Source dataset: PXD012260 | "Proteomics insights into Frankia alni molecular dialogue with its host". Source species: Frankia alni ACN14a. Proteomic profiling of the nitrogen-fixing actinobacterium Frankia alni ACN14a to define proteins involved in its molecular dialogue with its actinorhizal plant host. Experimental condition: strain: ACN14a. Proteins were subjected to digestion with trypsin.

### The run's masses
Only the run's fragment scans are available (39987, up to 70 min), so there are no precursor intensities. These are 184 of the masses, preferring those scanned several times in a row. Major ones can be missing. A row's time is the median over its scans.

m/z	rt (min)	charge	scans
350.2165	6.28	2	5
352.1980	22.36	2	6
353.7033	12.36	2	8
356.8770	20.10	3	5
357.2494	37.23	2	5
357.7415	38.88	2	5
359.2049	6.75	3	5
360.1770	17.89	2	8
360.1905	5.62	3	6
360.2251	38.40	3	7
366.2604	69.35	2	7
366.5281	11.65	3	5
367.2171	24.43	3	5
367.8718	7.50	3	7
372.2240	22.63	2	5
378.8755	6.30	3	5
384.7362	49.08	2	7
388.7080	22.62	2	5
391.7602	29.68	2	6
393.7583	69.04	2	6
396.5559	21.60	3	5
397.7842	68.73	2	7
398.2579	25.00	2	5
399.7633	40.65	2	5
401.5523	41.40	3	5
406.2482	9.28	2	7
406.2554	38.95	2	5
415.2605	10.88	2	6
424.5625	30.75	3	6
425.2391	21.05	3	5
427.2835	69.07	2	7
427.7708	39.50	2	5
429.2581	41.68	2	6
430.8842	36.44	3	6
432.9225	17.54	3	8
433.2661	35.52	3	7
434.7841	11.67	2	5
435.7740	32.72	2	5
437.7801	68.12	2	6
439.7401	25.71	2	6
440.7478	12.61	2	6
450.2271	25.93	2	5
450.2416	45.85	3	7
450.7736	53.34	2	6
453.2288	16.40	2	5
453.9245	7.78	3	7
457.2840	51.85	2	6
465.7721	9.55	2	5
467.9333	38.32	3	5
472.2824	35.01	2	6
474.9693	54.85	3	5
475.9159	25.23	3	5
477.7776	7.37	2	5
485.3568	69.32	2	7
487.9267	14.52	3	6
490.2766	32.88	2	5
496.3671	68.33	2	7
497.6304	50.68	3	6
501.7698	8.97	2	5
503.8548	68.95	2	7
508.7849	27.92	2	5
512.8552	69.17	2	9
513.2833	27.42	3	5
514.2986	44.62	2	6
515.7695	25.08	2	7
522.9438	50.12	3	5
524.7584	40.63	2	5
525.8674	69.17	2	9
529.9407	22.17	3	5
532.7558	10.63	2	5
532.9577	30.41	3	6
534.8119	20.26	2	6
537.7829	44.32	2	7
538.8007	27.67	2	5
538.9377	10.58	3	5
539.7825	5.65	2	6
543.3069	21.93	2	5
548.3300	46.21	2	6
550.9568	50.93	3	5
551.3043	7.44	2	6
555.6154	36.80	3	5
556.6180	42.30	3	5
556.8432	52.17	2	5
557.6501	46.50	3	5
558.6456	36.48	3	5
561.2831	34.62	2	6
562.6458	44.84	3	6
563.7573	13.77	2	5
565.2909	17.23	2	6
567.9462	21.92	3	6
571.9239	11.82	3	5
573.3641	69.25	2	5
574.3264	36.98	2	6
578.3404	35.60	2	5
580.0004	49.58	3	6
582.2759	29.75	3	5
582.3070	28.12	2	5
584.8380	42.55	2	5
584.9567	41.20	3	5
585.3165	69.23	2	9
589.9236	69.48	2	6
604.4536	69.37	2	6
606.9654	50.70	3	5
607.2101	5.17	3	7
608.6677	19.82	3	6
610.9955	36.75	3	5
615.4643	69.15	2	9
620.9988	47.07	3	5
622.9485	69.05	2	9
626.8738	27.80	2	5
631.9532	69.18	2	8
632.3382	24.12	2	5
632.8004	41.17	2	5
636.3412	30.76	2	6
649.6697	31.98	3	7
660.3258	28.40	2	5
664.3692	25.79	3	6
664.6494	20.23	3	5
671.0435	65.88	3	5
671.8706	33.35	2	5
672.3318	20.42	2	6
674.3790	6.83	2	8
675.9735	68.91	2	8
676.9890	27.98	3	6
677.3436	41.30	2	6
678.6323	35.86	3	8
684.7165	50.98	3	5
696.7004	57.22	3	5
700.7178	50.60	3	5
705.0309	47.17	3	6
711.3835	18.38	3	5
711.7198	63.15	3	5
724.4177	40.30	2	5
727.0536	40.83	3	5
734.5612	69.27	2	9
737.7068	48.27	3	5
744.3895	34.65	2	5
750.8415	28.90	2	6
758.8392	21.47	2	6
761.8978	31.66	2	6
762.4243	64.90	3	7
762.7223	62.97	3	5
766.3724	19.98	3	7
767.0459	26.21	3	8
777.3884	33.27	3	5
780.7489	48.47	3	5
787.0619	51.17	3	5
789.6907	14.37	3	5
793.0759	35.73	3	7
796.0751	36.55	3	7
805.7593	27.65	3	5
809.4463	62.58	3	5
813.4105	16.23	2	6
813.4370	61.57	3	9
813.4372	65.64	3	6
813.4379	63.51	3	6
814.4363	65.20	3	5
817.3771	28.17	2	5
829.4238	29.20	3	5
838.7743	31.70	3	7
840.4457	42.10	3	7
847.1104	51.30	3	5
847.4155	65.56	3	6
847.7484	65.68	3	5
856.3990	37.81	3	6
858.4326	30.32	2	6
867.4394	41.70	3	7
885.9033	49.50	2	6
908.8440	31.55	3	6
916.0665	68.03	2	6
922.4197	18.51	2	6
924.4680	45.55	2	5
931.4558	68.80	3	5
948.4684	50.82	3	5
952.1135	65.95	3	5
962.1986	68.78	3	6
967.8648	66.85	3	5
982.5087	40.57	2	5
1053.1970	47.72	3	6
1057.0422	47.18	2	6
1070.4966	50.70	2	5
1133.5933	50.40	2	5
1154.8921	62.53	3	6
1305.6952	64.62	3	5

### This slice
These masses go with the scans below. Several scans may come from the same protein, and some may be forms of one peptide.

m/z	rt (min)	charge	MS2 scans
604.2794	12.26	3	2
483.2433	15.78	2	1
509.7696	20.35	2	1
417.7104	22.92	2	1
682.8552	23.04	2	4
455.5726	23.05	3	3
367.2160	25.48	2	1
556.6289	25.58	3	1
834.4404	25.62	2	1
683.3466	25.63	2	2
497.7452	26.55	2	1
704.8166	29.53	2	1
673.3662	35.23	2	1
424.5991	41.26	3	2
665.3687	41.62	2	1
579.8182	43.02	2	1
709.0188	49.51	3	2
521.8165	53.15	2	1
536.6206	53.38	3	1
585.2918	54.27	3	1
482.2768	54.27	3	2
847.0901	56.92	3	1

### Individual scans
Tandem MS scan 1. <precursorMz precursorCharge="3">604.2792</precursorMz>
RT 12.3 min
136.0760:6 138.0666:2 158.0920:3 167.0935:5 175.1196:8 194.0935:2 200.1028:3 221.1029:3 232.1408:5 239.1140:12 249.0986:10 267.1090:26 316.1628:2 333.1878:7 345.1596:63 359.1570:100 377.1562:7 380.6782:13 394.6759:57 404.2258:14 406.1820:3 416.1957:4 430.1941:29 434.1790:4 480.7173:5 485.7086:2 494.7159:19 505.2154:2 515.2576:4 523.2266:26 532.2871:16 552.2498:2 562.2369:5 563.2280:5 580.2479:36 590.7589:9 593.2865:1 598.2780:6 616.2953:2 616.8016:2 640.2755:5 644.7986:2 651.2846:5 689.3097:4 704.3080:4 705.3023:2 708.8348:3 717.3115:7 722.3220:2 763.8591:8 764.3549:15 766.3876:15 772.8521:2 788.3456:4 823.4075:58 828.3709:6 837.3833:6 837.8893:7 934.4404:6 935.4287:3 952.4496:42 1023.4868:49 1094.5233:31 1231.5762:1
Suggested sequence: HEQGAGHAAEGYAQATGR - 99%
Explained peaks: {"175.1196": "y1", "232.1408": "y2", "333.1878": "y3", "404.2258": "y4", "532.2871": "y5", "766.3876": "y7", "823.4075": "y8", "952.4496": "y9", "1023.4868": "y10", "1094.5233": "y11", "1231.5762": "y12", "616.2953": "y12 2+", "708.8348": "y15 2+", "837.3833": "y17 2+", "267.1090": "b2", "523.2266": "b5", "580.2479": "b6", "717.3115": "b7", "359.1570": "b7 2+", "788.3456": "b8", "394.6759": "b8 2+", "430.1941": "b9 2+", "494.7159": "b10 2+", "640.2755": "b13 2+", "704.3080": "b14 2+", "158.0920": "y1-NH3", "316.1628": "y3-NH3", "515.2576": "y5-NH3", "934.4404": "y9-H2O", "935.4287": "y9-NH3", "763.8591": "y16-H2O 2+", "764.3549": "y16-NH3 2+", "249.0986": "b2-H2O", "377.1562": "b3-H2O", "434.1790": "b4-H2O", "505.2154": "b5-H2O", "562.2369": "b6-H2O", "485.7086": "b10-H2O 2+", "239.1140": "a2", "552.2498": "a6", "689.3097": "a7", "598.2780": "parent-H2O 3+", "200.1028": "int(AQ)", "136.0760": "imm(Y)", "616.8016": "y12 2+ 13C", "837.8893": "y17 2+ 13C"}

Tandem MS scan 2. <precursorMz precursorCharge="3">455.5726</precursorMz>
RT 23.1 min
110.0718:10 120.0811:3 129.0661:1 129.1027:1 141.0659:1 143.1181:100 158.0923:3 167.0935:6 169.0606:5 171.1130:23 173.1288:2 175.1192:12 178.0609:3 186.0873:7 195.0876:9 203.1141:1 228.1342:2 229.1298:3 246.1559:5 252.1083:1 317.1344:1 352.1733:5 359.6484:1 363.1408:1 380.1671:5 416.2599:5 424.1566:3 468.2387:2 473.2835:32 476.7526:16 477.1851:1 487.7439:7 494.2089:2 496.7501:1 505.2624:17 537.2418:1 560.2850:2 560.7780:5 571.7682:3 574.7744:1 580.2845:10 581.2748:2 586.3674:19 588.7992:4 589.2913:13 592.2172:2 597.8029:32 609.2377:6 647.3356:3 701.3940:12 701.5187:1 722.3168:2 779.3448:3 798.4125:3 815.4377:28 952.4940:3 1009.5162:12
Suggested sequence: AVGQGHNDLGGLAR - 99%
Explained peaks: {"175.1192": "y1", "246.1559": "y2", "416.2599": "y4", "473.2835": "y5", "586.3674": "y6", "701.3940": "y7", "815.4377": "y8", "952.4940": "y9", "476.7526": "y9 2+", "1009.5162": "y10", "505.2624": "y10 2+", "597.8029": "y12 2+", "647.3356": "y13 2+", "171.1130": "b2", "228.1342": "b3", "779.3448": "b8", "560.2850": "b12 2+", "158.0923": "y1-NH3", "229.1298": "y2-NH3", "798.4125": "y8-NH3", "468.2387": "y9-NH3 2+", "496.7501": "y10-NH3 2+", "560.7780": "y11-NH3 2+", "588.7992": "y12-H2O 2+", "589.2913": "y12-NH3 2+", "143.1181": "a2", "167.0935": "int(GH-CO)", "186.0873": "int(GQ)", "195.0876": "int(GH)", "252.1083": "int(HN)", "380.1671": "int(GQGH)", "424.1566": "int(GHND)", "110.0718": "imm(H)"}

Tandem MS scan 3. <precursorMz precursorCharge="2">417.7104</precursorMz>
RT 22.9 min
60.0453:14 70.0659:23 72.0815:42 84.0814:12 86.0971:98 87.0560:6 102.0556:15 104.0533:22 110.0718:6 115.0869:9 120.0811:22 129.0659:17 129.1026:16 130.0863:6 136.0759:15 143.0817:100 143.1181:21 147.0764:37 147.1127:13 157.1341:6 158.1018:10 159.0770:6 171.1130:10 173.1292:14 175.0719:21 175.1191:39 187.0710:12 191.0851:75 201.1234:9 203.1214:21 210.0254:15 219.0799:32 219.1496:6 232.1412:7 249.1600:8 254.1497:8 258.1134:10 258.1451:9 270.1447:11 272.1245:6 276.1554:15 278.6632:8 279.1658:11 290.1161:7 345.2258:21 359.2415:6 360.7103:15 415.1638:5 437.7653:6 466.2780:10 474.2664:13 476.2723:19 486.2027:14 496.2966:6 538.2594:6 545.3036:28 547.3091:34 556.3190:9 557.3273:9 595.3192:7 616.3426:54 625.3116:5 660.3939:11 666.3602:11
Suggested sequence: SMAAEIGR - 99%
Explained peaks: {"175.1191": "y1", "232.1412": "y2", "345.2258": "y3", "474.2664": "y4", "545.3036": "y5", "616.3426": "y6", "219.0799": "b2", "290.1161": "b3", "60.0453": "a1", "191.0851": "a2", "272.1245": "int(AAE)", "86.0971": "imm(L/I)", "102.0556": "imm(E)", "104.0533": "imm(M)"}

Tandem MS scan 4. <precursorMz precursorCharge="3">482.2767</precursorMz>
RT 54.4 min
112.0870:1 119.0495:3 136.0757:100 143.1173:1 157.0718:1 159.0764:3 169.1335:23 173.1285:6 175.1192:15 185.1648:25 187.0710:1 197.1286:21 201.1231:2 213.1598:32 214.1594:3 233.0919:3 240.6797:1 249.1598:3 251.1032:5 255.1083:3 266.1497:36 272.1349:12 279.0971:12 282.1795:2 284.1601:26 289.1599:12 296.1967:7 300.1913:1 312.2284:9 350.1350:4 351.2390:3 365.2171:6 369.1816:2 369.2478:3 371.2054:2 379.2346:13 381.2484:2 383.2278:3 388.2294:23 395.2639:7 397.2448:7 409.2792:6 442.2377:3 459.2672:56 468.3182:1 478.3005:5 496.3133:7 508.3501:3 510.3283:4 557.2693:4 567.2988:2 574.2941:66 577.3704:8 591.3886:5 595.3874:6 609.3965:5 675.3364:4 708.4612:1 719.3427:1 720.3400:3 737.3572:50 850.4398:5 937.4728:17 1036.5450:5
Suggested sequence: IVVPVSIYDAVNR - 99%
Explained peaks: {"175.1192": "y1", "289.1599": "y2", "388.2294": "y3", "459.2672": "y4", "574.2941": "y5", "737.3572": "y6", "369.1816": "y6 2+", "850.4398": "y7", "937.4728": "y8", "1036.5450": "y9", "567.2988": "y10 2+", "213.1598": "b2", "312.2284": "b3", "409.2792": "b4", "508.3501": "b5", "595.3874": "b6", "708.4612": "b7", "272.1349": "y2-NH3", "371.2054": "y3-NH3", "442.2377": "y4-NH3", "557.2693": "y5-NH3", "719.3427": "y6-H2O", "577.3704": "b6-H2O", "185.1648": "a2", "159.0764": "int(DA-CO)", "169.1335": "int(VP-CO)", "173.1285": "int(SI-CO)", "187.0710": "int(DA)", "197.1286": "int(VP)", "201.1231": "int(SI)", "251.1032": "int(YD-CO)", "266.1497": "int(PVS-H2O)", "279.0971": "int(YD)", "282.1795": "int(VSI-H2O)", "284.1601": "int(PVS)", "296.1967": "int(VVP)", "300.1913": "int(VSI)", "350.1350": "int(YDA)", "383.2278": "int(VPVS)", "395.2639": "int(VVPV)", "397.2448": "int(PVSI)", "675.3364": "int(PVSIYD)", "112.0870": "imm(R-NH3)", "136.0757": "imm(Y)"}

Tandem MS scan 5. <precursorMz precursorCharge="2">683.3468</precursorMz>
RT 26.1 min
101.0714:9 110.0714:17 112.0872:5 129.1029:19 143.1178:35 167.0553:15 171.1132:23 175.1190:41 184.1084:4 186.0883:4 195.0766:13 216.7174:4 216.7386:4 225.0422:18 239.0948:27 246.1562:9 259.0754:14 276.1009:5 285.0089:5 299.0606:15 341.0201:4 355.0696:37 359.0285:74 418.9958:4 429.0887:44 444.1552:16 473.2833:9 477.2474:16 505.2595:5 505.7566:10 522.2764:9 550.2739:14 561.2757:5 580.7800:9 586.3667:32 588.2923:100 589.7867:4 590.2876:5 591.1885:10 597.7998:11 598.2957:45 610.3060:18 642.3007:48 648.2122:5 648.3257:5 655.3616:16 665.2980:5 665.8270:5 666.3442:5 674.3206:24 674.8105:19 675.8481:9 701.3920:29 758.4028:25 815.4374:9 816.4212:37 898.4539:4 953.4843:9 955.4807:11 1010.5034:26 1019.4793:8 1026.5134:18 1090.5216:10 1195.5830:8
Relative to scan 2, this peptide measures about 0.98 Da heavier. Shared peaks include scan 2's b2, y1, y2, y5, y6 and y7. Shifted by that mass, divided by the ion's charge: that scan's y8 to 816.4212, y9 to 953.4843, y9 2+ to 477.2474, y10 to 1010.5034, y10 2+ to 505.7566.
Suggested sequence: AVGQGHN[Deamidated]DLGGLAR - 99%
Explained peaks: {"175.1190": "y1", "246.1562": "y2", "473.2833": "y5", "586.3667": "y6", "701.3920": "y7", "816.4212": "y8", "953.4843": "y9", "477.2474": "y9 2+", "1010.5034": "y10", "505.7566": "y10 2+", "1195.5830": "y12", "598.2957": "y12 2+", "171.1132": "b2", "550.2739": "b6", "665.2980": "b7", "561.2757": "y11-NH3 2+", "589.7867": "y12-NH3 2+", "143.1178": "a2", "522.2764": "a6", "101.0714": "imm(Q)", "110.0714": "imm(H)", "112.0872": "imm(R-NH3)", "590.2876": "y12-NH3 2+ 13C"}

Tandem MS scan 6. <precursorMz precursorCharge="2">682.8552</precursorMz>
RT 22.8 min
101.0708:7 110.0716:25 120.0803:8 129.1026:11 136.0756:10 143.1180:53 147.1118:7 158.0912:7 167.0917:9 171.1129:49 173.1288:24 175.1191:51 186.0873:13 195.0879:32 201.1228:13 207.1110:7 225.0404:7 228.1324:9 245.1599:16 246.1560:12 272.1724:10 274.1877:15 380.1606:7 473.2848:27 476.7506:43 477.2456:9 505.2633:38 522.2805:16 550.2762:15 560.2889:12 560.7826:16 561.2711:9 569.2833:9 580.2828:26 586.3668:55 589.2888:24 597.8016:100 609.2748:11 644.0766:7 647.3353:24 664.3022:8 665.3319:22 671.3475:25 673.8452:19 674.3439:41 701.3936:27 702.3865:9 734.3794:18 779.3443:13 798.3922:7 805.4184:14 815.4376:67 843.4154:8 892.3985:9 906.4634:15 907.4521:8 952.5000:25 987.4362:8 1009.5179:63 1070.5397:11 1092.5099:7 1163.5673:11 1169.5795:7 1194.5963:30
The same neutral mass as scan 2, in a different charge state and at about the same time. The peaks in common include scan 2's y7, y8, y9, y9 2+, y10, y10 2+, y12 2+ and y13 2+.
Suggested sequence: AVGQGHNDLGGLAR - 99%
Explained peaks: {"175.1191": "y1", "246.1560": "y2", "473.2848": "y5", "586.3668": "y6", "701.3936": "y7", "815.4376": "y8", "952.5000": "y9", "476.7506": "y9 2+", "1009.5179": "y10", "505.2633": "y10 2+", "1194.5963": "y12", "597.8016": "y12 2+", "647.3353": "y13 2+", "171.1129": "b2", "228.1324": "b3", "550.2762": "b6", "779.3443": "b8", "158.0912": "y1-NH3", "560.7826": "y11-NH3 2+", "589.2888": "y12-NH3 2+", "143.1180": "a2", "522.2805": "a6", "673.8452": "parent-H2O 2+", "674.3439": "parent-NH3 2+", "167.0917": "int(GH-CO)", "186.0873": "int(GQ)", "195.0879": "int(GH)", "101.0708": "imm(Q)", "110.0716": "imm(H)"}

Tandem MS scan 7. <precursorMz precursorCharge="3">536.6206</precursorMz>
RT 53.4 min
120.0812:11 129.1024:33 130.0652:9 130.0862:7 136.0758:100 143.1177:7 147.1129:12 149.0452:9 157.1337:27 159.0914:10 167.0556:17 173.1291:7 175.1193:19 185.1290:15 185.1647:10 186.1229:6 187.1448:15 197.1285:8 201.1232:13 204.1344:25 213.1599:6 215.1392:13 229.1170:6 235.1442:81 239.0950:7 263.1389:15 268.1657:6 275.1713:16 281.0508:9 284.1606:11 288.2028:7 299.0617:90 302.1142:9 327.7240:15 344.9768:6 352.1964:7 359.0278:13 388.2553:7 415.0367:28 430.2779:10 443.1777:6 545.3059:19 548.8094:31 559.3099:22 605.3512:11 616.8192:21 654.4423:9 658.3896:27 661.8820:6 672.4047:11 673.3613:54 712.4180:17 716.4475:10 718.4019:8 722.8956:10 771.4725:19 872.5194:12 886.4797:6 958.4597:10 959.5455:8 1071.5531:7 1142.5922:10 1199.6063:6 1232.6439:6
Suggested sequence: YVIDEAERLMLAGK - 99%
Explained peaks: {"147.1129": "y1", "204.1344": "y2", "275.1713": "y3", "388.2553": "y4", "559.3099": "y10 2+", "616.8192": "y11 2+", "673.3613": "y12 2+", "722.8956": "y13 2+", "263.1389": "b2", "129.1024": "y1-H2O", "130.0862": "y1-NH3", "186.1229": "y2-H2O", "958.4597": "b8-H2O", "1071.5531": "b9-H2O", "235.1442": "a2", "136.0758": "imm(Y)"}
Likely co-fragmented peptide: LSTLLDLAAR [z=2] - y1 175.1193, b2 201.1232, y4 430.2779, y5 545.3059, y6 658.3896, y7 771.4725, y8 872.5194

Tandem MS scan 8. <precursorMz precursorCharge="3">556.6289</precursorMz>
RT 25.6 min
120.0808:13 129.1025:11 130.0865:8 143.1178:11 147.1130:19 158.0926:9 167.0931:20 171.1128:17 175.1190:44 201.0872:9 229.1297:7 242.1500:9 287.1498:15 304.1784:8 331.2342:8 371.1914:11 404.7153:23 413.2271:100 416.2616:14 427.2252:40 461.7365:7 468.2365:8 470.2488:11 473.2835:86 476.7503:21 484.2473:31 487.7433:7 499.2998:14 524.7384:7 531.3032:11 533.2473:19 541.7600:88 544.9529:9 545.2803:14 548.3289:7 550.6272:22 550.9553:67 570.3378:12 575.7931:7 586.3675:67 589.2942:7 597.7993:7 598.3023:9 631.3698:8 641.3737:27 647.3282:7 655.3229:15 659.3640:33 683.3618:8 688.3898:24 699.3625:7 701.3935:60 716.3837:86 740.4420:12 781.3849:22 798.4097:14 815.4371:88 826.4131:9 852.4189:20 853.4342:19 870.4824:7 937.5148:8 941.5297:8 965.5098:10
Compared with scan 2, the neutral mass is about 303.17 Da heavier. Recurring here: that scan's y1, y4, y5, y6, y7, y8, y9 2+ and y12 2+. Shifted by that mass: that scan's b3 to 531.3032 (b5 here).
Suggested sequence: FRAVGQGHNDLGGLAR - 99%
Explained peaks: {"175.1190": "y1", "416.2616": "y4", "473.2835": "y5", "586.3675": "y6", "701.3935": "y7", "815.4371": "y8", "476.7503": "y9 2+", "597.7993": "y12 2+", "304.1784": "b2", "531.3032": "b5", "659.3640": "b6", "716.3837": "b7", "427.2252": "b8 2+", "484.2473": "b9 2+", "541.7600": "b10 2+", "598.3023": "b11 2+", "655.3229": "b13 2+", "158.0926": "y1-NH3", "229.1297": "y2-NH3", "798.4097": "y8-NH3", "468.2365": "y9-NH3 2+", "287.1498": "b2-NH3", "699.3625": "b7-NH3", "533.2473": "b10-NH3 2+", "589.2942": "b11-H2O 2+", "631.3698": "a6", "688.3898": "a7", "550.6272": "parent-H2O 3+", "550.9553": "parent-NH3 3+", "143.1178": "int(AV-CO)", "171.1128": "int(AV)", "242.1500": "int(GLA)", "120.0808": "imm(F)"}

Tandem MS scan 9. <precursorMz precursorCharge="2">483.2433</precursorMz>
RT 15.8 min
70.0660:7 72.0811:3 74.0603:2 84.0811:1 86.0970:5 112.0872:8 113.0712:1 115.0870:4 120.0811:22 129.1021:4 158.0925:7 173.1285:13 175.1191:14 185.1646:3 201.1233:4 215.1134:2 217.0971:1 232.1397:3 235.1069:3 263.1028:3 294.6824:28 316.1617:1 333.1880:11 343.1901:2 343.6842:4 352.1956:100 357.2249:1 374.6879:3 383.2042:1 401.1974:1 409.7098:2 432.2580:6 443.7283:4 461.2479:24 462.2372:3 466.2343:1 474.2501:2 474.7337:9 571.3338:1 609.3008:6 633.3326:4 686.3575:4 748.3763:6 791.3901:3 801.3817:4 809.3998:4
Suggested sequence: FDDRVTGR - 99%
Explained peaks: {"175.1191": "y1", "232.1397": "y2", "333.1880": "y3", "432.2580": "y4", "294.6824": "y5 2+", "352.1956": "y6 2+", "409.7098": "y7 2+", "263.1028": "b2", "158.0925": "y1-NH3", "215.1134": "y2-NH3", "316.1617": "y3-NH3", "571.3338": "y5-NH3", "686.3575": "y6-NH3", "343.1901": "y6-H2O 2+", "343.6842": "y6-NH3 2+", "801.3817": "y7-NH3", "401.1974": "y7-NH3 2+", "235.1069": "a2", "474.7337": "parent-NH3 2+", "173.1285": "int(VT-CO)", "201.1233": "int(VT)", "357.2249": "int(RVT)", "72.0811": "imm(V)", "74.0603": "imm(T)", "112.0872": "imm(R-NH3)", "120.0811": "imm(F)"}

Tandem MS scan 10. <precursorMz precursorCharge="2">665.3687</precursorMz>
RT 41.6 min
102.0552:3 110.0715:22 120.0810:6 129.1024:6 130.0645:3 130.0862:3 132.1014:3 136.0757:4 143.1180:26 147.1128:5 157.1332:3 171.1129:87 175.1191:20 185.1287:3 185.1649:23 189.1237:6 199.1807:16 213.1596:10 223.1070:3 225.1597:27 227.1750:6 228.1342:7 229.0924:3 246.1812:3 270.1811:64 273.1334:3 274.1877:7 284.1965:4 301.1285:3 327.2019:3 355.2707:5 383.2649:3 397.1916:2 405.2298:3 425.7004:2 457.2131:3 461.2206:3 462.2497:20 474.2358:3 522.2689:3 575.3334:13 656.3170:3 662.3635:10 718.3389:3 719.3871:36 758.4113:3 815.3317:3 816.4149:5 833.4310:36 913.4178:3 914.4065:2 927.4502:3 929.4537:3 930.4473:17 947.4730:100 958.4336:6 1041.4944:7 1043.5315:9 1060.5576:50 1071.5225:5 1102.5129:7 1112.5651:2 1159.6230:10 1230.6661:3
Suggested sequence: VAVINNGSLGMVR - 99%
Explained peaks: {"175.1191": "y1", "274.1877": "y2", "405.2298": "y3", "462.2497": "y4", "575.3334": "y5", "662.3635": "y6", "719.3871": "y7", "833.4310": "y8", "947.4730": "y9", "474.2358": "y9 2+", "1060.5576": "y10", "1159.6230": "y11", "1230.6661": "y12", "171.1129": "b2", "270.1811": "b3", "383.2649": "b4", "929.4537": "y9-H2O", "930.4473": "y9-NH3", "1043.5315": "y10-NH3", "522.2689": "y10-NH3 2+", "143.1180": "a2", "355.2707": "a4", "185.1649": "int(VI-CO)", "213.1596": "int(VI)", "228.1342": "int(IN)", "229.0924": "int(NN)", "284.1965": "int(AVI)", "327.2019": "int(VIN)"}

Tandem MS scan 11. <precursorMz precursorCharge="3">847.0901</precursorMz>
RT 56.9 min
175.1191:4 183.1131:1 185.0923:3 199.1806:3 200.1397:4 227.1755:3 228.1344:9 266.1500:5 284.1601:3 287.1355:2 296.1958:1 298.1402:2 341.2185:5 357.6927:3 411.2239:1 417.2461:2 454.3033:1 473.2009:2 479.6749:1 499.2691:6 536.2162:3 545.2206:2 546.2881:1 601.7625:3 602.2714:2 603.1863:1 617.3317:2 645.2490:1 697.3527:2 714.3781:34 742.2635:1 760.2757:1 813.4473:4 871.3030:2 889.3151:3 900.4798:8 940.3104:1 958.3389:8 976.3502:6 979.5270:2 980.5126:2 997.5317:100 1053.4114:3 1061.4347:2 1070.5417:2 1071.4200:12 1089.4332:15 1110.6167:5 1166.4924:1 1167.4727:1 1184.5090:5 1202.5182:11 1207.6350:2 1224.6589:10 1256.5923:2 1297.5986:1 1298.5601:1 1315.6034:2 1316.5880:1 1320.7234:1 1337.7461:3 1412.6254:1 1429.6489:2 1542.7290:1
Suggested sequence: TGQGEGDDESIIINLPSVPAEIER - 99%
Explained peaks: {"175.1191": "y1", "417.2461": "y3", "546.2881": "y4", "617.3317": "y5", "714.3781": "y6", "357.6927": "y6 2+", "813.4473": "y7", "900.4798": "y8", "997.5317": "y9", "499.2691": "y9 2+", "1110.6167": "y10", "1224.6589": "y11", "1337.7461": "y12", "287.1355": "b3", "473.2009": "b5", "645.2490": "b7", "760.2757": "b8", "889.3151": "b9", "976.3502": "b10", "1089.4332": "b11", "1202.5182": "b12", "1315.6034": "b13", "1429.6489": "b14", "1542.7290": "b15", "697.3527": "y6-NH3", "979.5270": "y9-H2O", "980.5126": "y9-NH3", "1207.6350": "y11-NH3", "1320.7234": "y12-NH3", "742.2635": "b8-H2O", "871.3030": "b9-H2O", "958.3389": "b10-H2O", "1071.4200": "b11-H2O", "1184.5090": "b12-H2O", "1297.5986": "b13-H2O", "1412.6254": "b14-NH3", "1061.4347": "a11", "185.0923": "int(PS)", "199.1806": "int(II-CO)", "200.1397": "int(IN-CO)", "227.1755": "int(II)", "228.1344": "int(IN)", "266.1500": "int(PSV-H2O)", "284.1601": "int(PSV)", "298.1402": "int(PAE)", "341.2185": "int(IIN)", "411.2239": "int(PAEI)", "454.3033": "int(IIIN)"}

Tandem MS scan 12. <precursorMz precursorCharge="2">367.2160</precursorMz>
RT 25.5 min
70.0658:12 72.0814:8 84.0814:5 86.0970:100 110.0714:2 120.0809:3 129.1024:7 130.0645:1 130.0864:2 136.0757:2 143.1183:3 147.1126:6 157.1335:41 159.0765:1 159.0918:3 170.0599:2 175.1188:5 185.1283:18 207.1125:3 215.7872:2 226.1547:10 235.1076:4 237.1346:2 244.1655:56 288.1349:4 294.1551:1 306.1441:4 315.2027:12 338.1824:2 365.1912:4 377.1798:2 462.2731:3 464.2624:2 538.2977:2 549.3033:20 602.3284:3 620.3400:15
Suggested sequence: LASFAPK - 99%
Explained peaks: {"147.1126": "y1", "244.1655": "y2", "315.2027": "y3", "462.2731": "y4", "549.3033": "y5", "620.3400": "y6", "185.1283": "b2", "129.1024": "y1-H2O", "130.0864": "y1-NH3", "226.1547": "y2-H2O", "602.3284": "y6-H2O", "157.1335": "a2", "159.0765": "int(AS)", "207.1125": "int(SF-CO)", "235.1076": "int(SF)", "288.1349": "int(ASF-H2O)", "306.1441": "int(ASF)", "377.1798": "int(ASFA)", "70.0658": "imm(P)", "84.0814": "imm(K-NH3)", "86.0970": "imm(L/I)", "120.0809": "imm(F)"}

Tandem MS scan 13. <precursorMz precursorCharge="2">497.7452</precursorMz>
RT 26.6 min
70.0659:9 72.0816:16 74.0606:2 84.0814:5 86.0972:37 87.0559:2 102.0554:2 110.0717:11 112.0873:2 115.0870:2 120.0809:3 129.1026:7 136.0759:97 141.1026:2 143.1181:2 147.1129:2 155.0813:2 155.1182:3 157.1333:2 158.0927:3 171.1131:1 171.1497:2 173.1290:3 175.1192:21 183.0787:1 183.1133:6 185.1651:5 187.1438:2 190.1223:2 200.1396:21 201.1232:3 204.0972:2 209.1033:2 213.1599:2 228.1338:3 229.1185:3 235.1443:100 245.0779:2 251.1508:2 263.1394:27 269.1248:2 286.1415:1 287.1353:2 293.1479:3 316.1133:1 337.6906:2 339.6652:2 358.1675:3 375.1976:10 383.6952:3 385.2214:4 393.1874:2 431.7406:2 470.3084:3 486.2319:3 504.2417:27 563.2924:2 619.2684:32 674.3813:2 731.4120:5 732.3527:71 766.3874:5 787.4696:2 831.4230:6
Suggested sequence: YVIDEAER - 99%
Explained peaks: {"175.1192": "y1", "375.1976": "y3", "504.2417": "y4", "619.2684": "y5", "732.3527": "y6", "831.4230": "y7", "263.1394": "b2", "158.0927": "y1-NH3", "287.1353": "y2-NH3", "486.2319": "y4-H2O", "235.1443": "a2", "185.1651": "int(VI-CO)", "201.1232": "int(ID-CO)", "213.1599": "int(VI)", "229.1185": "int(ID)", "245.0779": "int(DE)", "316.1133": "int(DEA)", "72.0816": "imm(V)", "86.0972": "imm(L/I)", "102.0554": "imm(E)", "112.0873": "imm(R-NH3)", "136.0759": "imm(Y)"}

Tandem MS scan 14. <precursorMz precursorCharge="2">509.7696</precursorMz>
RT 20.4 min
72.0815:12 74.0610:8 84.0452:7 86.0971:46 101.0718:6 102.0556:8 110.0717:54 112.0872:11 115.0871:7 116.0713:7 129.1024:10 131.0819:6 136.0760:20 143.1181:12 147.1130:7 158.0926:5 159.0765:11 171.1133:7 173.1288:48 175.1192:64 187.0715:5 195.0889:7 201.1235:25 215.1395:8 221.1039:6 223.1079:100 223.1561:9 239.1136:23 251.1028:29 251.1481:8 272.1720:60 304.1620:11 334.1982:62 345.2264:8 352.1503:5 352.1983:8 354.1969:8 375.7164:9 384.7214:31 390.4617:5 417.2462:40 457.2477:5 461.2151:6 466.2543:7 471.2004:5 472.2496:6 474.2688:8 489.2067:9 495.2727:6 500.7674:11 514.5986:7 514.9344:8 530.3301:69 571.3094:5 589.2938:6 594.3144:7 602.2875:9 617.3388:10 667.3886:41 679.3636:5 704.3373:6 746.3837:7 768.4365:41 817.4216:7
Suggested sequence: SYTHIIER - 99%
Explained peaks: {"175.1192": "y1", "304.1620": "y2", "417.2462": "y3", "530.3301": "y4", "667.3886": "y5", "334.1982": "y5 2+", "768.4365": "y6", "384.7214": "y6 2+", "466.2543": "y7 2+", "251.1028": "b2", "352.1503": "b3", "489.2067": "b4", "602.2875": "b5", "158.0926": "y1-NH3", "375.7164": "y6-H2O 2+", "457.2477": "y7-H2O 2+", "471.2004": "b4-H2O", "223.1079": "a2", "461.2151": "a4", "500.7674": "parent-H2O 2+", "221.1039": "int(TH-H2O)", "223.1561": "int(HI-CO)", "239.1136": "int(TH)", "251.1481": "int(HI)", "352.1983": "int(THI)", "74.0610": "imm(T)", "84.0452": "imm(E-H2O)", "86.0971": "imm(L/I)", "102.0556": "imm(E)", "110.0717": "imm(H)", "112.0872": "imm(R-NH3)", "136.0760": "imm(Y)"}

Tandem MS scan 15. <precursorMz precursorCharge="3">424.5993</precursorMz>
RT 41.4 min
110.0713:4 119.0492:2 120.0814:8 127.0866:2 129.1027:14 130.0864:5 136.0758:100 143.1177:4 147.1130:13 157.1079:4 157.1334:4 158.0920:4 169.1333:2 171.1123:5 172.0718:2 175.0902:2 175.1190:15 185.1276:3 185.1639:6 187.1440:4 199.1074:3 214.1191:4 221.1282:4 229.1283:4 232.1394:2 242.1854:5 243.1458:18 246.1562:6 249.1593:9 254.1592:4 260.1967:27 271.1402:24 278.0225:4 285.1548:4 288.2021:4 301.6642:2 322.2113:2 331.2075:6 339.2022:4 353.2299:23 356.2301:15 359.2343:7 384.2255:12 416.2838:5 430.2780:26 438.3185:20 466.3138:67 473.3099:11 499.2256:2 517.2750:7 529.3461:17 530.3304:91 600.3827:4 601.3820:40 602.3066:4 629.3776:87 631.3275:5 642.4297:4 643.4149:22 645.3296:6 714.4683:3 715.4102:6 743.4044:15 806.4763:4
Suggested sequence: RPVLYIGGGVLK - 99%
Explained peaks: {"147.1130": "y1", "260.1967": "y2", "416.2838": "y4", "473.3099": "y5", "530.3304": "y6", "643.4149": "y7", "322.2113": "y7 2+", "806.4763": "y8", "254.1592": "b2", "353.2299": "b3", "466.3138": "b4", "629.3776": "b5", "129.1027": "y1-H2O", "130.0864": "y1-NH3", "242.1854": "y2-H2O", "438.3185": "a4", "601.3820": "a5", "143.1177": "int(IG-CO)", "171.1123": "int(IG)", "172.0718": "int(GGG)", "214.1191": "int(GGV)", "271.1402": "int(GGGV)", "285.1548": "int(IGGG)", "136.0758": "imm(Y)"}

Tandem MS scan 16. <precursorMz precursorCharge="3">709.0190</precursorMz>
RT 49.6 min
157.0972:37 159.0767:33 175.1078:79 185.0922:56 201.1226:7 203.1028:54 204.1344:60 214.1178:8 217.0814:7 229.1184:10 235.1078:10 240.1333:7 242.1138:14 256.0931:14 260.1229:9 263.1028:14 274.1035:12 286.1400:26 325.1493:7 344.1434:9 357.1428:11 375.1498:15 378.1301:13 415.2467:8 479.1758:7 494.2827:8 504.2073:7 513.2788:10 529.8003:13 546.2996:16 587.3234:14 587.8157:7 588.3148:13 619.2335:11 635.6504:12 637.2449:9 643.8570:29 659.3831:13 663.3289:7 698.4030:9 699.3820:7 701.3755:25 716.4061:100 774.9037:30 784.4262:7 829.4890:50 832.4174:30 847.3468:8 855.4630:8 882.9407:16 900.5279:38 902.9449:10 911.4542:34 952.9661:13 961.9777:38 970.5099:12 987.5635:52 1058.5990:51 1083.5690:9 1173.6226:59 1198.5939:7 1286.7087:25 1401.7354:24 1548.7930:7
Suggested sequence: TTTGTDFDLDASAIGLRADGK - 99%
Explained peaks: {"204.1344": "y2", "546.2996": "y5", "659.3831": "y6", "716.4061": "y7", "829.4890": "y8", "415.2467": "y8 2+", "900.5279": "y9", "987.5635": "y10", "494.2827": "y10 2+", "1058.5990": "y11", "529.8003": "y11 2+", "1173.6226": "y12", "1286.7087": "y13", "643.8570": "y13 2+", "1401.7354": "y14", "701.3755": "y14 2+", "1548.7930": "y15", "774.9037": "y15 2+", "832.4174": "y16 2+", "882.9407": "y17 2+", "911.4542": "y18 2+", "961.9777": "y19 2+", "203.1028": "b2", "699.3820": "y7-NH3", "902.9449": "y18-NH3 2+", "185.0922": "b2-H2O", "286.1400": "b3-H2O", "175.1078": "a2", "159.0767": "int(TG)", "201.1226": "int(DL-CO)", "217.0814": "int(TD)", "229.1184": "int(DL)", "235.1078": "int(DF-CO)", "242.1138": "int(TTG-H2O)", "256.0931": "int(GTD-H2O)", "260.1229": "int(TTG)", "263.1028": "int(DF)", "274.1035": "int(GTD)", "344.1434": "int(DLD)", "375.1498": "int(TGTD)", "378.1301": "int(DFD)", "479.1758": "int(TDFD)"}

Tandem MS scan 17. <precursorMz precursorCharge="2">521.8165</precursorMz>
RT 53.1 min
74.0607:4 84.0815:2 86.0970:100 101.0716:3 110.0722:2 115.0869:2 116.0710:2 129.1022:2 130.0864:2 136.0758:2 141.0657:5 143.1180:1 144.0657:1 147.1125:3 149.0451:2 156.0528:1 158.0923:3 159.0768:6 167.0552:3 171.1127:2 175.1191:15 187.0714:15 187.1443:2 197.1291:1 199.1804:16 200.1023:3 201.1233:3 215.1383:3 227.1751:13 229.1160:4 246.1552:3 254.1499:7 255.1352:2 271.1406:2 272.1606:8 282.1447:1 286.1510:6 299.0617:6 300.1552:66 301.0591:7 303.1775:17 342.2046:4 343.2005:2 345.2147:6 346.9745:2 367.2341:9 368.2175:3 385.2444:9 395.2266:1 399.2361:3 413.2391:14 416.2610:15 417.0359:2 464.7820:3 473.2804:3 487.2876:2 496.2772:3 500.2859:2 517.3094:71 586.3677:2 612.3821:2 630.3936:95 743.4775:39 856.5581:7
Suggested sequence: ADLLITLGAR - 99%
Explained peaks: {"175.1191": "y1", "246.1552": "y2", "303.1775": "y3", "416.2610": "y4", "517.3094": "y5", "630.3936": "y6", "743.4775": "y7", "856.5581": "y8", "187.0714": "b2", "300.1552": "b3", "413.2391": "b4", "158.0923": "y1-NH3", "286.1510": "y3-NH3", "399.2361": "y4-NH3", "500.2859": "y5-NH3", "612.3821": "y6-H2O", "282.1447": "b3-H2O", "395.2266": "b4-H2O", "159.0768": "a2", "272.1606": "a3", "385.2444": "a4", "143.1180": "int(LG-CO)", "171.1127": "int(LG)", "187.1443": "int(IT-CO)", "197.1291": "int(IT-H2O)", "199.1804": "int(LL-CO)", "201.1233": "int(DL-CO)", "215.1383": "int(IT)", "227.1751": "int(LL)", "229.1160": "int(DL)", "342.2046": "int(DLL)", "343.2005": "int(TLGA)", "74.0607": "imm(T)", "86.0970": "imm(L/I)"}

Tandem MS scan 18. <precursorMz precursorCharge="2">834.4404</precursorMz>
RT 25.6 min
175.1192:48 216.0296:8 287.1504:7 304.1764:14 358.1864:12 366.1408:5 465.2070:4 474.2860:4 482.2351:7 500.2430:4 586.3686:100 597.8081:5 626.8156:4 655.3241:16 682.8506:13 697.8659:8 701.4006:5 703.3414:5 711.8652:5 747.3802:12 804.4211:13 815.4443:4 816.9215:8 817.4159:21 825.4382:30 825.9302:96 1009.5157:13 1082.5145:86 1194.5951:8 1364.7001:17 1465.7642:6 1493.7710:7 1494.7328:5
Same neutral mass as scan 8, at another charge and at about the same time. The peaks in common include scan 8's b2, b13 2+, y1, y6, y7, y8 and y12 2+.
Suggested sequence: FRAVGQGHNDLGGLAR - 99%
Explained peaks: {"175.1192": "y1", "586.3686": "y6", "701.4006": "y7", "815.4443": "y8", "1009.5157": "y10", "1194.5951": "y12", "597.8081": "y12 2+", "1364.7001": "y14", "682.8506": "y14 2+", "304.1764": "b2", "474.2860": "b4", "1082.5145": "b10", "626.8156": "b12 2+", "655.3241": "b13 2+", "711.8652": "b14 2+", "1493.7710": "b15", "747.3802": "b15 2+", "287.1504": "b2-NH3", "358.1864": "b3-NH3", "703.3414": "b14-NH3 2+", "1465.7642": "a15", "825.4382": "parent-H2O 2+", "825.9302": "parent-NH3 2+"}

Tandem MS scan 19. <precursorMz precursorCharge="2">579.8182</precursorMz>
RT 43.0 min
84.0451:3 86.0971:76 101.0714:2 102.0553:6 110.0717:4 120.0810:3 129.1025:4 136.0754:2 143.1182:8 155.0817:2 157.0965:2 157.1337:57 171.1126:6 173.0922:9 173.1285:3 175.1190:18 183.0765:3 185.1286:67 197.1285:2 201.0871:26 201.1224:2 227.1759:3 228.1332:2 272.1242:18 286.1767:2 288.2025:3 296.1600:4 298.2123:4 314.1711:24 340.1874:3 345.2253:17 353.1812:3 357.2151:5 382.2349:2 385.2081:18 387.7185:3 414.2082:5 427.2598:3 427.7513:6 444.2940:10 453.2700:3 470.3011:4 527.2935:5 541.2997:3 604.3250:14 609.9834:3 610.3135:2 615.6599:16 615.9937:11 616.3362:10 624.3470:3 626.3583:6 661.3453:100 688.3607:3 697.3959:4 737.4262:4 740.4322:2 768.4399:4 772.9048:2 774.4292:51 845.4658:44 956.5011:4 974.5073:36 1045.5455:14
Suggested sequence: LAEALGC[Carbamidomethyl]VGLR - 99%
Explained peaks: {"175.1190": "y1", "288.2025": "y2", "345.2253": "y3", "444.2940": "y4", "604.3250": "y5", "661.3453": "y6", "774.4292": "y7", "387.7185": "y7 2+", "845.4658": "y8", "974.5073": "y9", "1045.5455": "y10", "185.1286": "b2", "314.1711": "b3", "385.2081": "b4", "956.5011": "y9-H2O", "296.1600": "b3-H2O", "157.1337": "a2", "286.1767": "a3", "357.2151": "a4", "129.1025": "int(VG-CO)", "143.1182": "int(LG-CO)", "157.0965": "int(VG)", "171.1126": "int(LG)", "173.0922": "int(AE-CO)", "183.0765": "int(AE-H2O)", "201.0871": "int(AE)", "272.1242": "int(AEA)", "84.0451": "imm(E-H2O)", "86.0971": "imm(L/I)", "102.0553": "imm(E)"}

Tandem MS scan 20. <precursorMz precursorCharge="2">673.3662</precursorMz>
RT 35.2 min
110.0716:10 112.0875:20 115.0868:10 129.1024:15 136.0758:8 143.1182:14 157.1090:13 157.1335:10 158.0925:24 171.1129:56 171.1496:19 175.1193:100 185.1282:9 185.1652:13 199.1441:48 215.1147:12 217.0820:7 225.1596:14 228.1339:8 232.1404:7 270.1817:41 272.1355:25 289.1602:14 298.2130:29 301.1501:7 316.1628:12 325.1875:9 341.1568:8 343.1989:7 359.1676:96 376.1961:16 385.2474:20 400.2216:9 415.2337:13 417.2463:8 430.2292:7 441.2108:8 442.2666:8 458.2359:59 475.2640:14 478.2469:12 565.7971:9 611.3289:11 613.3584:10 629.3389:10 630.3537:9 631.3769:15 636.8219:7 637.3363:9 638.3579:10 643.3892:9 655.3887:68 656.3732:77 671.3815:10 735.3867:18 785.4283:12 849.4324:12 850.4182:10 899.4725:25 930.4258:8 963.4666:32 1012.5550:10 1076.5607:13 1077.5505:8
Compared with scan 10, this peptide measures about 16.00 Da heavier. Recurring here: that scan's b2, b3 and y1. Shifted by that mass: scan 10's y4 to 478.2469, y7 to 735.3867, y8 to 849.4324, y9 to 963.4666, y10 to 1076.5607.
Suggested sequence: VAVINNGSLGM[Oxidation]VR - 99%
Explained peaks: {"175.1193": "y1", "478.2469": "y4", "735.3867": "y7", "849.4324": "y8", "963.4666": "y9", "1076.5607": "y10", "171.1129": "b2", "270.1817": "b3", "157.1090": "y1-H2O", "158.0925": "y1-NH3", "671.3815": "y7-CH4SO", "785.4283": "y8-CH4SO", "899.4725": "y9-CH4SO", "1012.5550": "y10-CH4SO", "143.1182": "a2", "112.0875": "imm(R-NH3)"}

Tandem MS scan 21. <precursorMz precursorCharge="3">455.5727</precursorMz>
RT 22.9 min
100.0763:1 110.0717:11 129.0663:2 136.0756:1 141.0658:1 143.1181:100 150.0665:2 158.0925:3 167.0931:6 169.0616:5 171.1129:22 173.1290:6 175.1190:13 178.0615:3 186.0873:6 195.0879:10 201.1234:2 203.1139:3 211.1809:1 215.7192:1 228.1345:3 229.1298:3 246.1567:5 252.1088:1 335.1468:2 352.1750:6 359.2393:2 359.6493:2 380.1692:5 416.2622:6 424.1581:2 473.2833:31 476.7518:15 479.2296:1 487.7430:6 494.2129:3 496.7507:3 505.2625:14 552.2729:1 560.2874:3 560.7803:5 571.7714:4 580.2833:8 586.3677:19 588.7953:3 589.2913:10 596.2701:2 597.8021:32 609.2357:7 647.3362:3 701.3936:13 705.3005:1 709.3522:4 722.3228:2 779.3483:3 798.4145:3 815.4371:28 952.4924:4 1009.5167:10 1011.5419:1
The same precursor as scan 2 and at about the same time. Recurring here: that scan's y7, y8, y9, y9 2+, y10, y10 2+, y12 2+ and y13 2+.
Suggested sequence: AVGQGHNDLGGLAR - 99%
Explained peaks: {"175.1190": "y1", "246.1567": "y2", "359.2393": "y3", "416.2622": "y4", "473.2833": "y5", "586.3677": "y6", "701.3936": "y7", "815.4371": "y8", "952.4924": "y9", "476.7518": "y9 2+", "1009.5167": "y10", "505.2625": "y10 2+", "597.8021": "y12 2+", "647.3362": "y13 2+", "171.1129": "b2", "228.1345": "b3", "779.3483": "b8", "158.0925": "y1-NH3", "229.1298": "y2-NH3", "798.4145": "y8-NH3", "496.7507": "y10-NH3 2+", "560.7803": "y11-NH3 2+", "588.7953": "y12-H2O 2+", "589.2913": "y12-NH3 2+", "143.1181": "a2", "167.0931": "int(GH-CO)", "186.0873": "int(GQ)", "195.0879": "int(GH)", "252.1088": "int(HN)", "380.1692": "int(GQGH)", "424.1581": "int(GHND)", "110.0717": "imm(H)"}

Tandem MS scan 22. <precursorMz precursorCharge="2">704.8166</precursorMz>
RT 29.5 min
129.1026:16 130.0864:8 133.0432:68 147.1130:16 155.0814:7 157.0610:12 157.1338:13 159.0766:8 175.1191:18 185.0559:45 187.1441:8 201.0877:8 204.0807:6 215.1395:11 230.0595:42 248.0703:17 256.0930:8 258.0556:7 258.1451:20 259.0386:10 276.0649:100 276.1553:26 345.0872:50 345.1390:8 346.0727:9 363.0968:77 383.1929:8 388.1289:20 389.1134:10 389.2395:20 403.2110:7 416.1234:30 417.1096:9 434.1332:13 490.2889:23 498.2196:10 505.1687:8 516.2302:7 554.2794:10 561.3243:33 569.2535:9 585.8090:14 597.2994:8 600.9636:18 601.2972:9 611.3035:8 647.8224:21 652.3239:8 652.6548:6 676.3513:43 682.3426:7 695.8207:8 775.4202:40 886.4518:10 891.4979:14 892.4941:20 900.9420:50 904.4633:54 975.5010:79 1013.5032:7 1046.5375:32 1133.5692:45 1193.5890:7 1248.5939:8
Suggested sequence: C[Carbamidomethyl]DSAAEVDATIEK - 99%
Explained peaks: {"147.1130": "y1", "276.1553": "y2", "389.2395": "y3", "490.2889": "y4", "561.3243": "y5", "676.3513": "y6", "775.4202": "y7", "904.4633": "y8", "975.5010": "y9", "1046.5375": "y10", "1133.5692": "y11", "1248.5939": "y12", "276.0649": "b2", "363.0968": "b3", "434.1332": "b4", "505.1687": "b5", "129.1026": "y1-H2O", "130.0864": "y1-NH3", "258.1451": "y2-H2O", "886.4518": "y8-H2O", "258.0556": "b2-H2O", "345.0872": "b3-H2O", "416.1234": "b4-H2O", "133.0432": "a1", "248.0703": "a2", "159.0766": "int(SA)", "187.1441": "int(TI-CO)", "201.0877": "int(AE)", "215.1395": "int(TI)", "345.1390": "int(DSAA)"}

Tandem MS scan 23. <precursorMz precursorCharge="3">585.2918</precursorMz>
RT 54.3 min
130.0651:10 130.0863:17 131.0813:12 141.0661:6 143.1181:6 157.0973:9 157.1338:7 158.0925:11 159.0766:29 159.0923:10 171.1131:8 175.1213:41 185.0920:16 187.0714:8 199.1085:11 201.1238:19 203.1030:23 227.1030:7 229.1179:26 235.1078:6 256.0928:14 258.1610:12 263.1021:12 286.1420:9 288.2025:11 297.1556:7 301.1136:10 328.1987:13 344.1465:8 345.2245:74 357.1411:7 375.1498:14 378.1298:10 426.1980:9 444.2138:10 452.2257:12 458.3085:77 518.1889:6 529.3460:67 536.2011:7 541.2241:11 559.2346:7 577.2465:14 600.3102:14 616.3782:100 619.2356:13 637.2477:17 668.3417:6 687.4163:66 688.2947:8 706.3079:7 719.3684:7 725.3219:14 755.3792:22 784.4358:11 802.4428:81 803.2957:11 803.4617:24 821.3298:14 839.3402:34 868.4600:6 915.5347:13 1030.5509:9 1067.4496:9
Compared with scan 16, the neutral mass is about 371.18 Da lighter. Shared peaks include that scan's b2. Moved by the same mass: that scan's y5 to 175.1213 (y1 here), y6 to 288.2025 (y2 here), y7 to 345.2245 (y3 here), y8 to 458.3085 (y4 here), y9 to 529.3460 (y5 here).
Suggested sequence: TTTGTDFDLDASAIGLR - 99%
Explained peaks: {"175.1213": "y1", "288.2025": "y2", "345.2245": "y3", "458.3085": "y4", "529.3460": "y5", "616.3782": "y6", "687.4163": "y7", "802.4428": "y8", "915.5347": "y9", "1030.5509": "y10", "203.1030": "b2", "577.2465": "b6", "839.3402": "b8", "1067.4496": "b10", "158.0925": "y1-NH3", "328.1987": "y3-NH3", "784.4358": "y8-H2O", "185.0920": "b2-H2O", "286.1420": "b3-H2O", "444.2138": "b5-H2O", "559.2346": "b6-H2O", "706.3079": "b7-H2O", "821.3298": "b8-H2O", "131.0813": "int(TG-CO)", "141.0661": "int(TG-H2O)", "143.1181": "int(IG-CO)", "159.0766": "int(TG)", "171.1131": "int(IG)", "187.0714": "int(DA)", "201.1238": "int(DL-CO)", "229.1179": "int(DL)", "235.1078": "int(DF-CO)", "263.1021": "int(DF)", "344.1465": "int(DLD)", "375.1498": "int(TGTD)", "378.1298": "int(DFD)"}

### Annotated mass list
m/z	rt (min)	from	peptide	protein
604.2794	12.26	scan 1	HEQGAGHAAEGYAQATGR	ilvI
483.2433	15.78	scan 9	FDDRVTGR	ilvI
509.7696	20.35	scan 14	SYTHIIER	folD1
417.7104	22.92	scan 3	SMAAEIGR	folD1
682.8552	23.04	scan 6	AVGQGHNDLGGLAR	Tellurium resistance protein (Q0RT23)
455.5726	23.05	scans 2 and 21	AVGQGHNDLGGLAR	Tellurium resistance protein (Q0RT23)
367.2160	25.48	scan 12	LASFAPK	ilvI
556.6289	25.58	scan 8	FRAVGQGHNDLGGLAR	Tellurium resistance protein (Q0RT23)
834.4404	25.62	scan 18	FRAVGQGHNDLGGLAR	Tellurium resistance protein (Q0RT23)
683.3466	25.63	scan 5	AVGQGHN[Deamidated]DLGGLAR	Tellurium resistance protein (Q0RT23)
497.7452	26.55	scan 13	YVIDEAER	folD1
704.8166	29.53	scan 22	C[Carbamidomethyl]DSAAEVDATIEK	ilvI
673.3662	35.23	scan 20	VAVINNGSLGM[Oxidation]VR	ilvI
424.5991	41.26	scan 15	RPVLYIGGGVLK	ilvI
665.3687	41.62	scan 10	VAVINNGSLGMVR	ilvI
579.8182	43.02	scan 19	LAEALGC[Carbamidomethyl]VGLR	ilvI
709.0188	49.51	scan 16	TTTGTDFDLDASAIGLRADGK	Tellurium resistance protein (Q0RT23)
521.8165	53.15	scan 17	ADLLITLGAR	ilvI
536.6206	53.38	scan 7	YVIDEAERLMLAGK	folD1
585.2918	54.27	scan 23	TTTGTDFDLDASAIGLR	Tellurium resistance protein (Q0RT23)
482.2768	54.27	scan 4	IVVPVSIYDAVNR	Tellurium resistance protein (Q0RT23)
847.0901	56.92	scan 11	TGQGEGDDESIIINLPSVPAEIER	Tellurium resistance protein (Q0RT23)

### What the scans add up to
- Scans 1, 9, 10, 12, 15, 17, 19, 20 and 22: 8 peptides of Acetolactate synthase (ilvI, Q0RDI6). These scans cover residues 51-68, 211-222, 276-300, 470-482 and 518-541 of its 595 residues.
- Scans 2, 4, 5, 6, 8, 11, 16, 18, 21 and 23: 6 peptides of Tellurium resistance protein (FRAAL0606, Q0RT23). These scans cover residues 38-58, 86-122 and 173-188 of its 194 residues.
- Scans 3, 7, 13 and 14: 4 peptides of Bifunctional protein FolD 1 (folD1, Q0RNE2). These scans cover residues 8-29 and 46-53 of its 276 residues.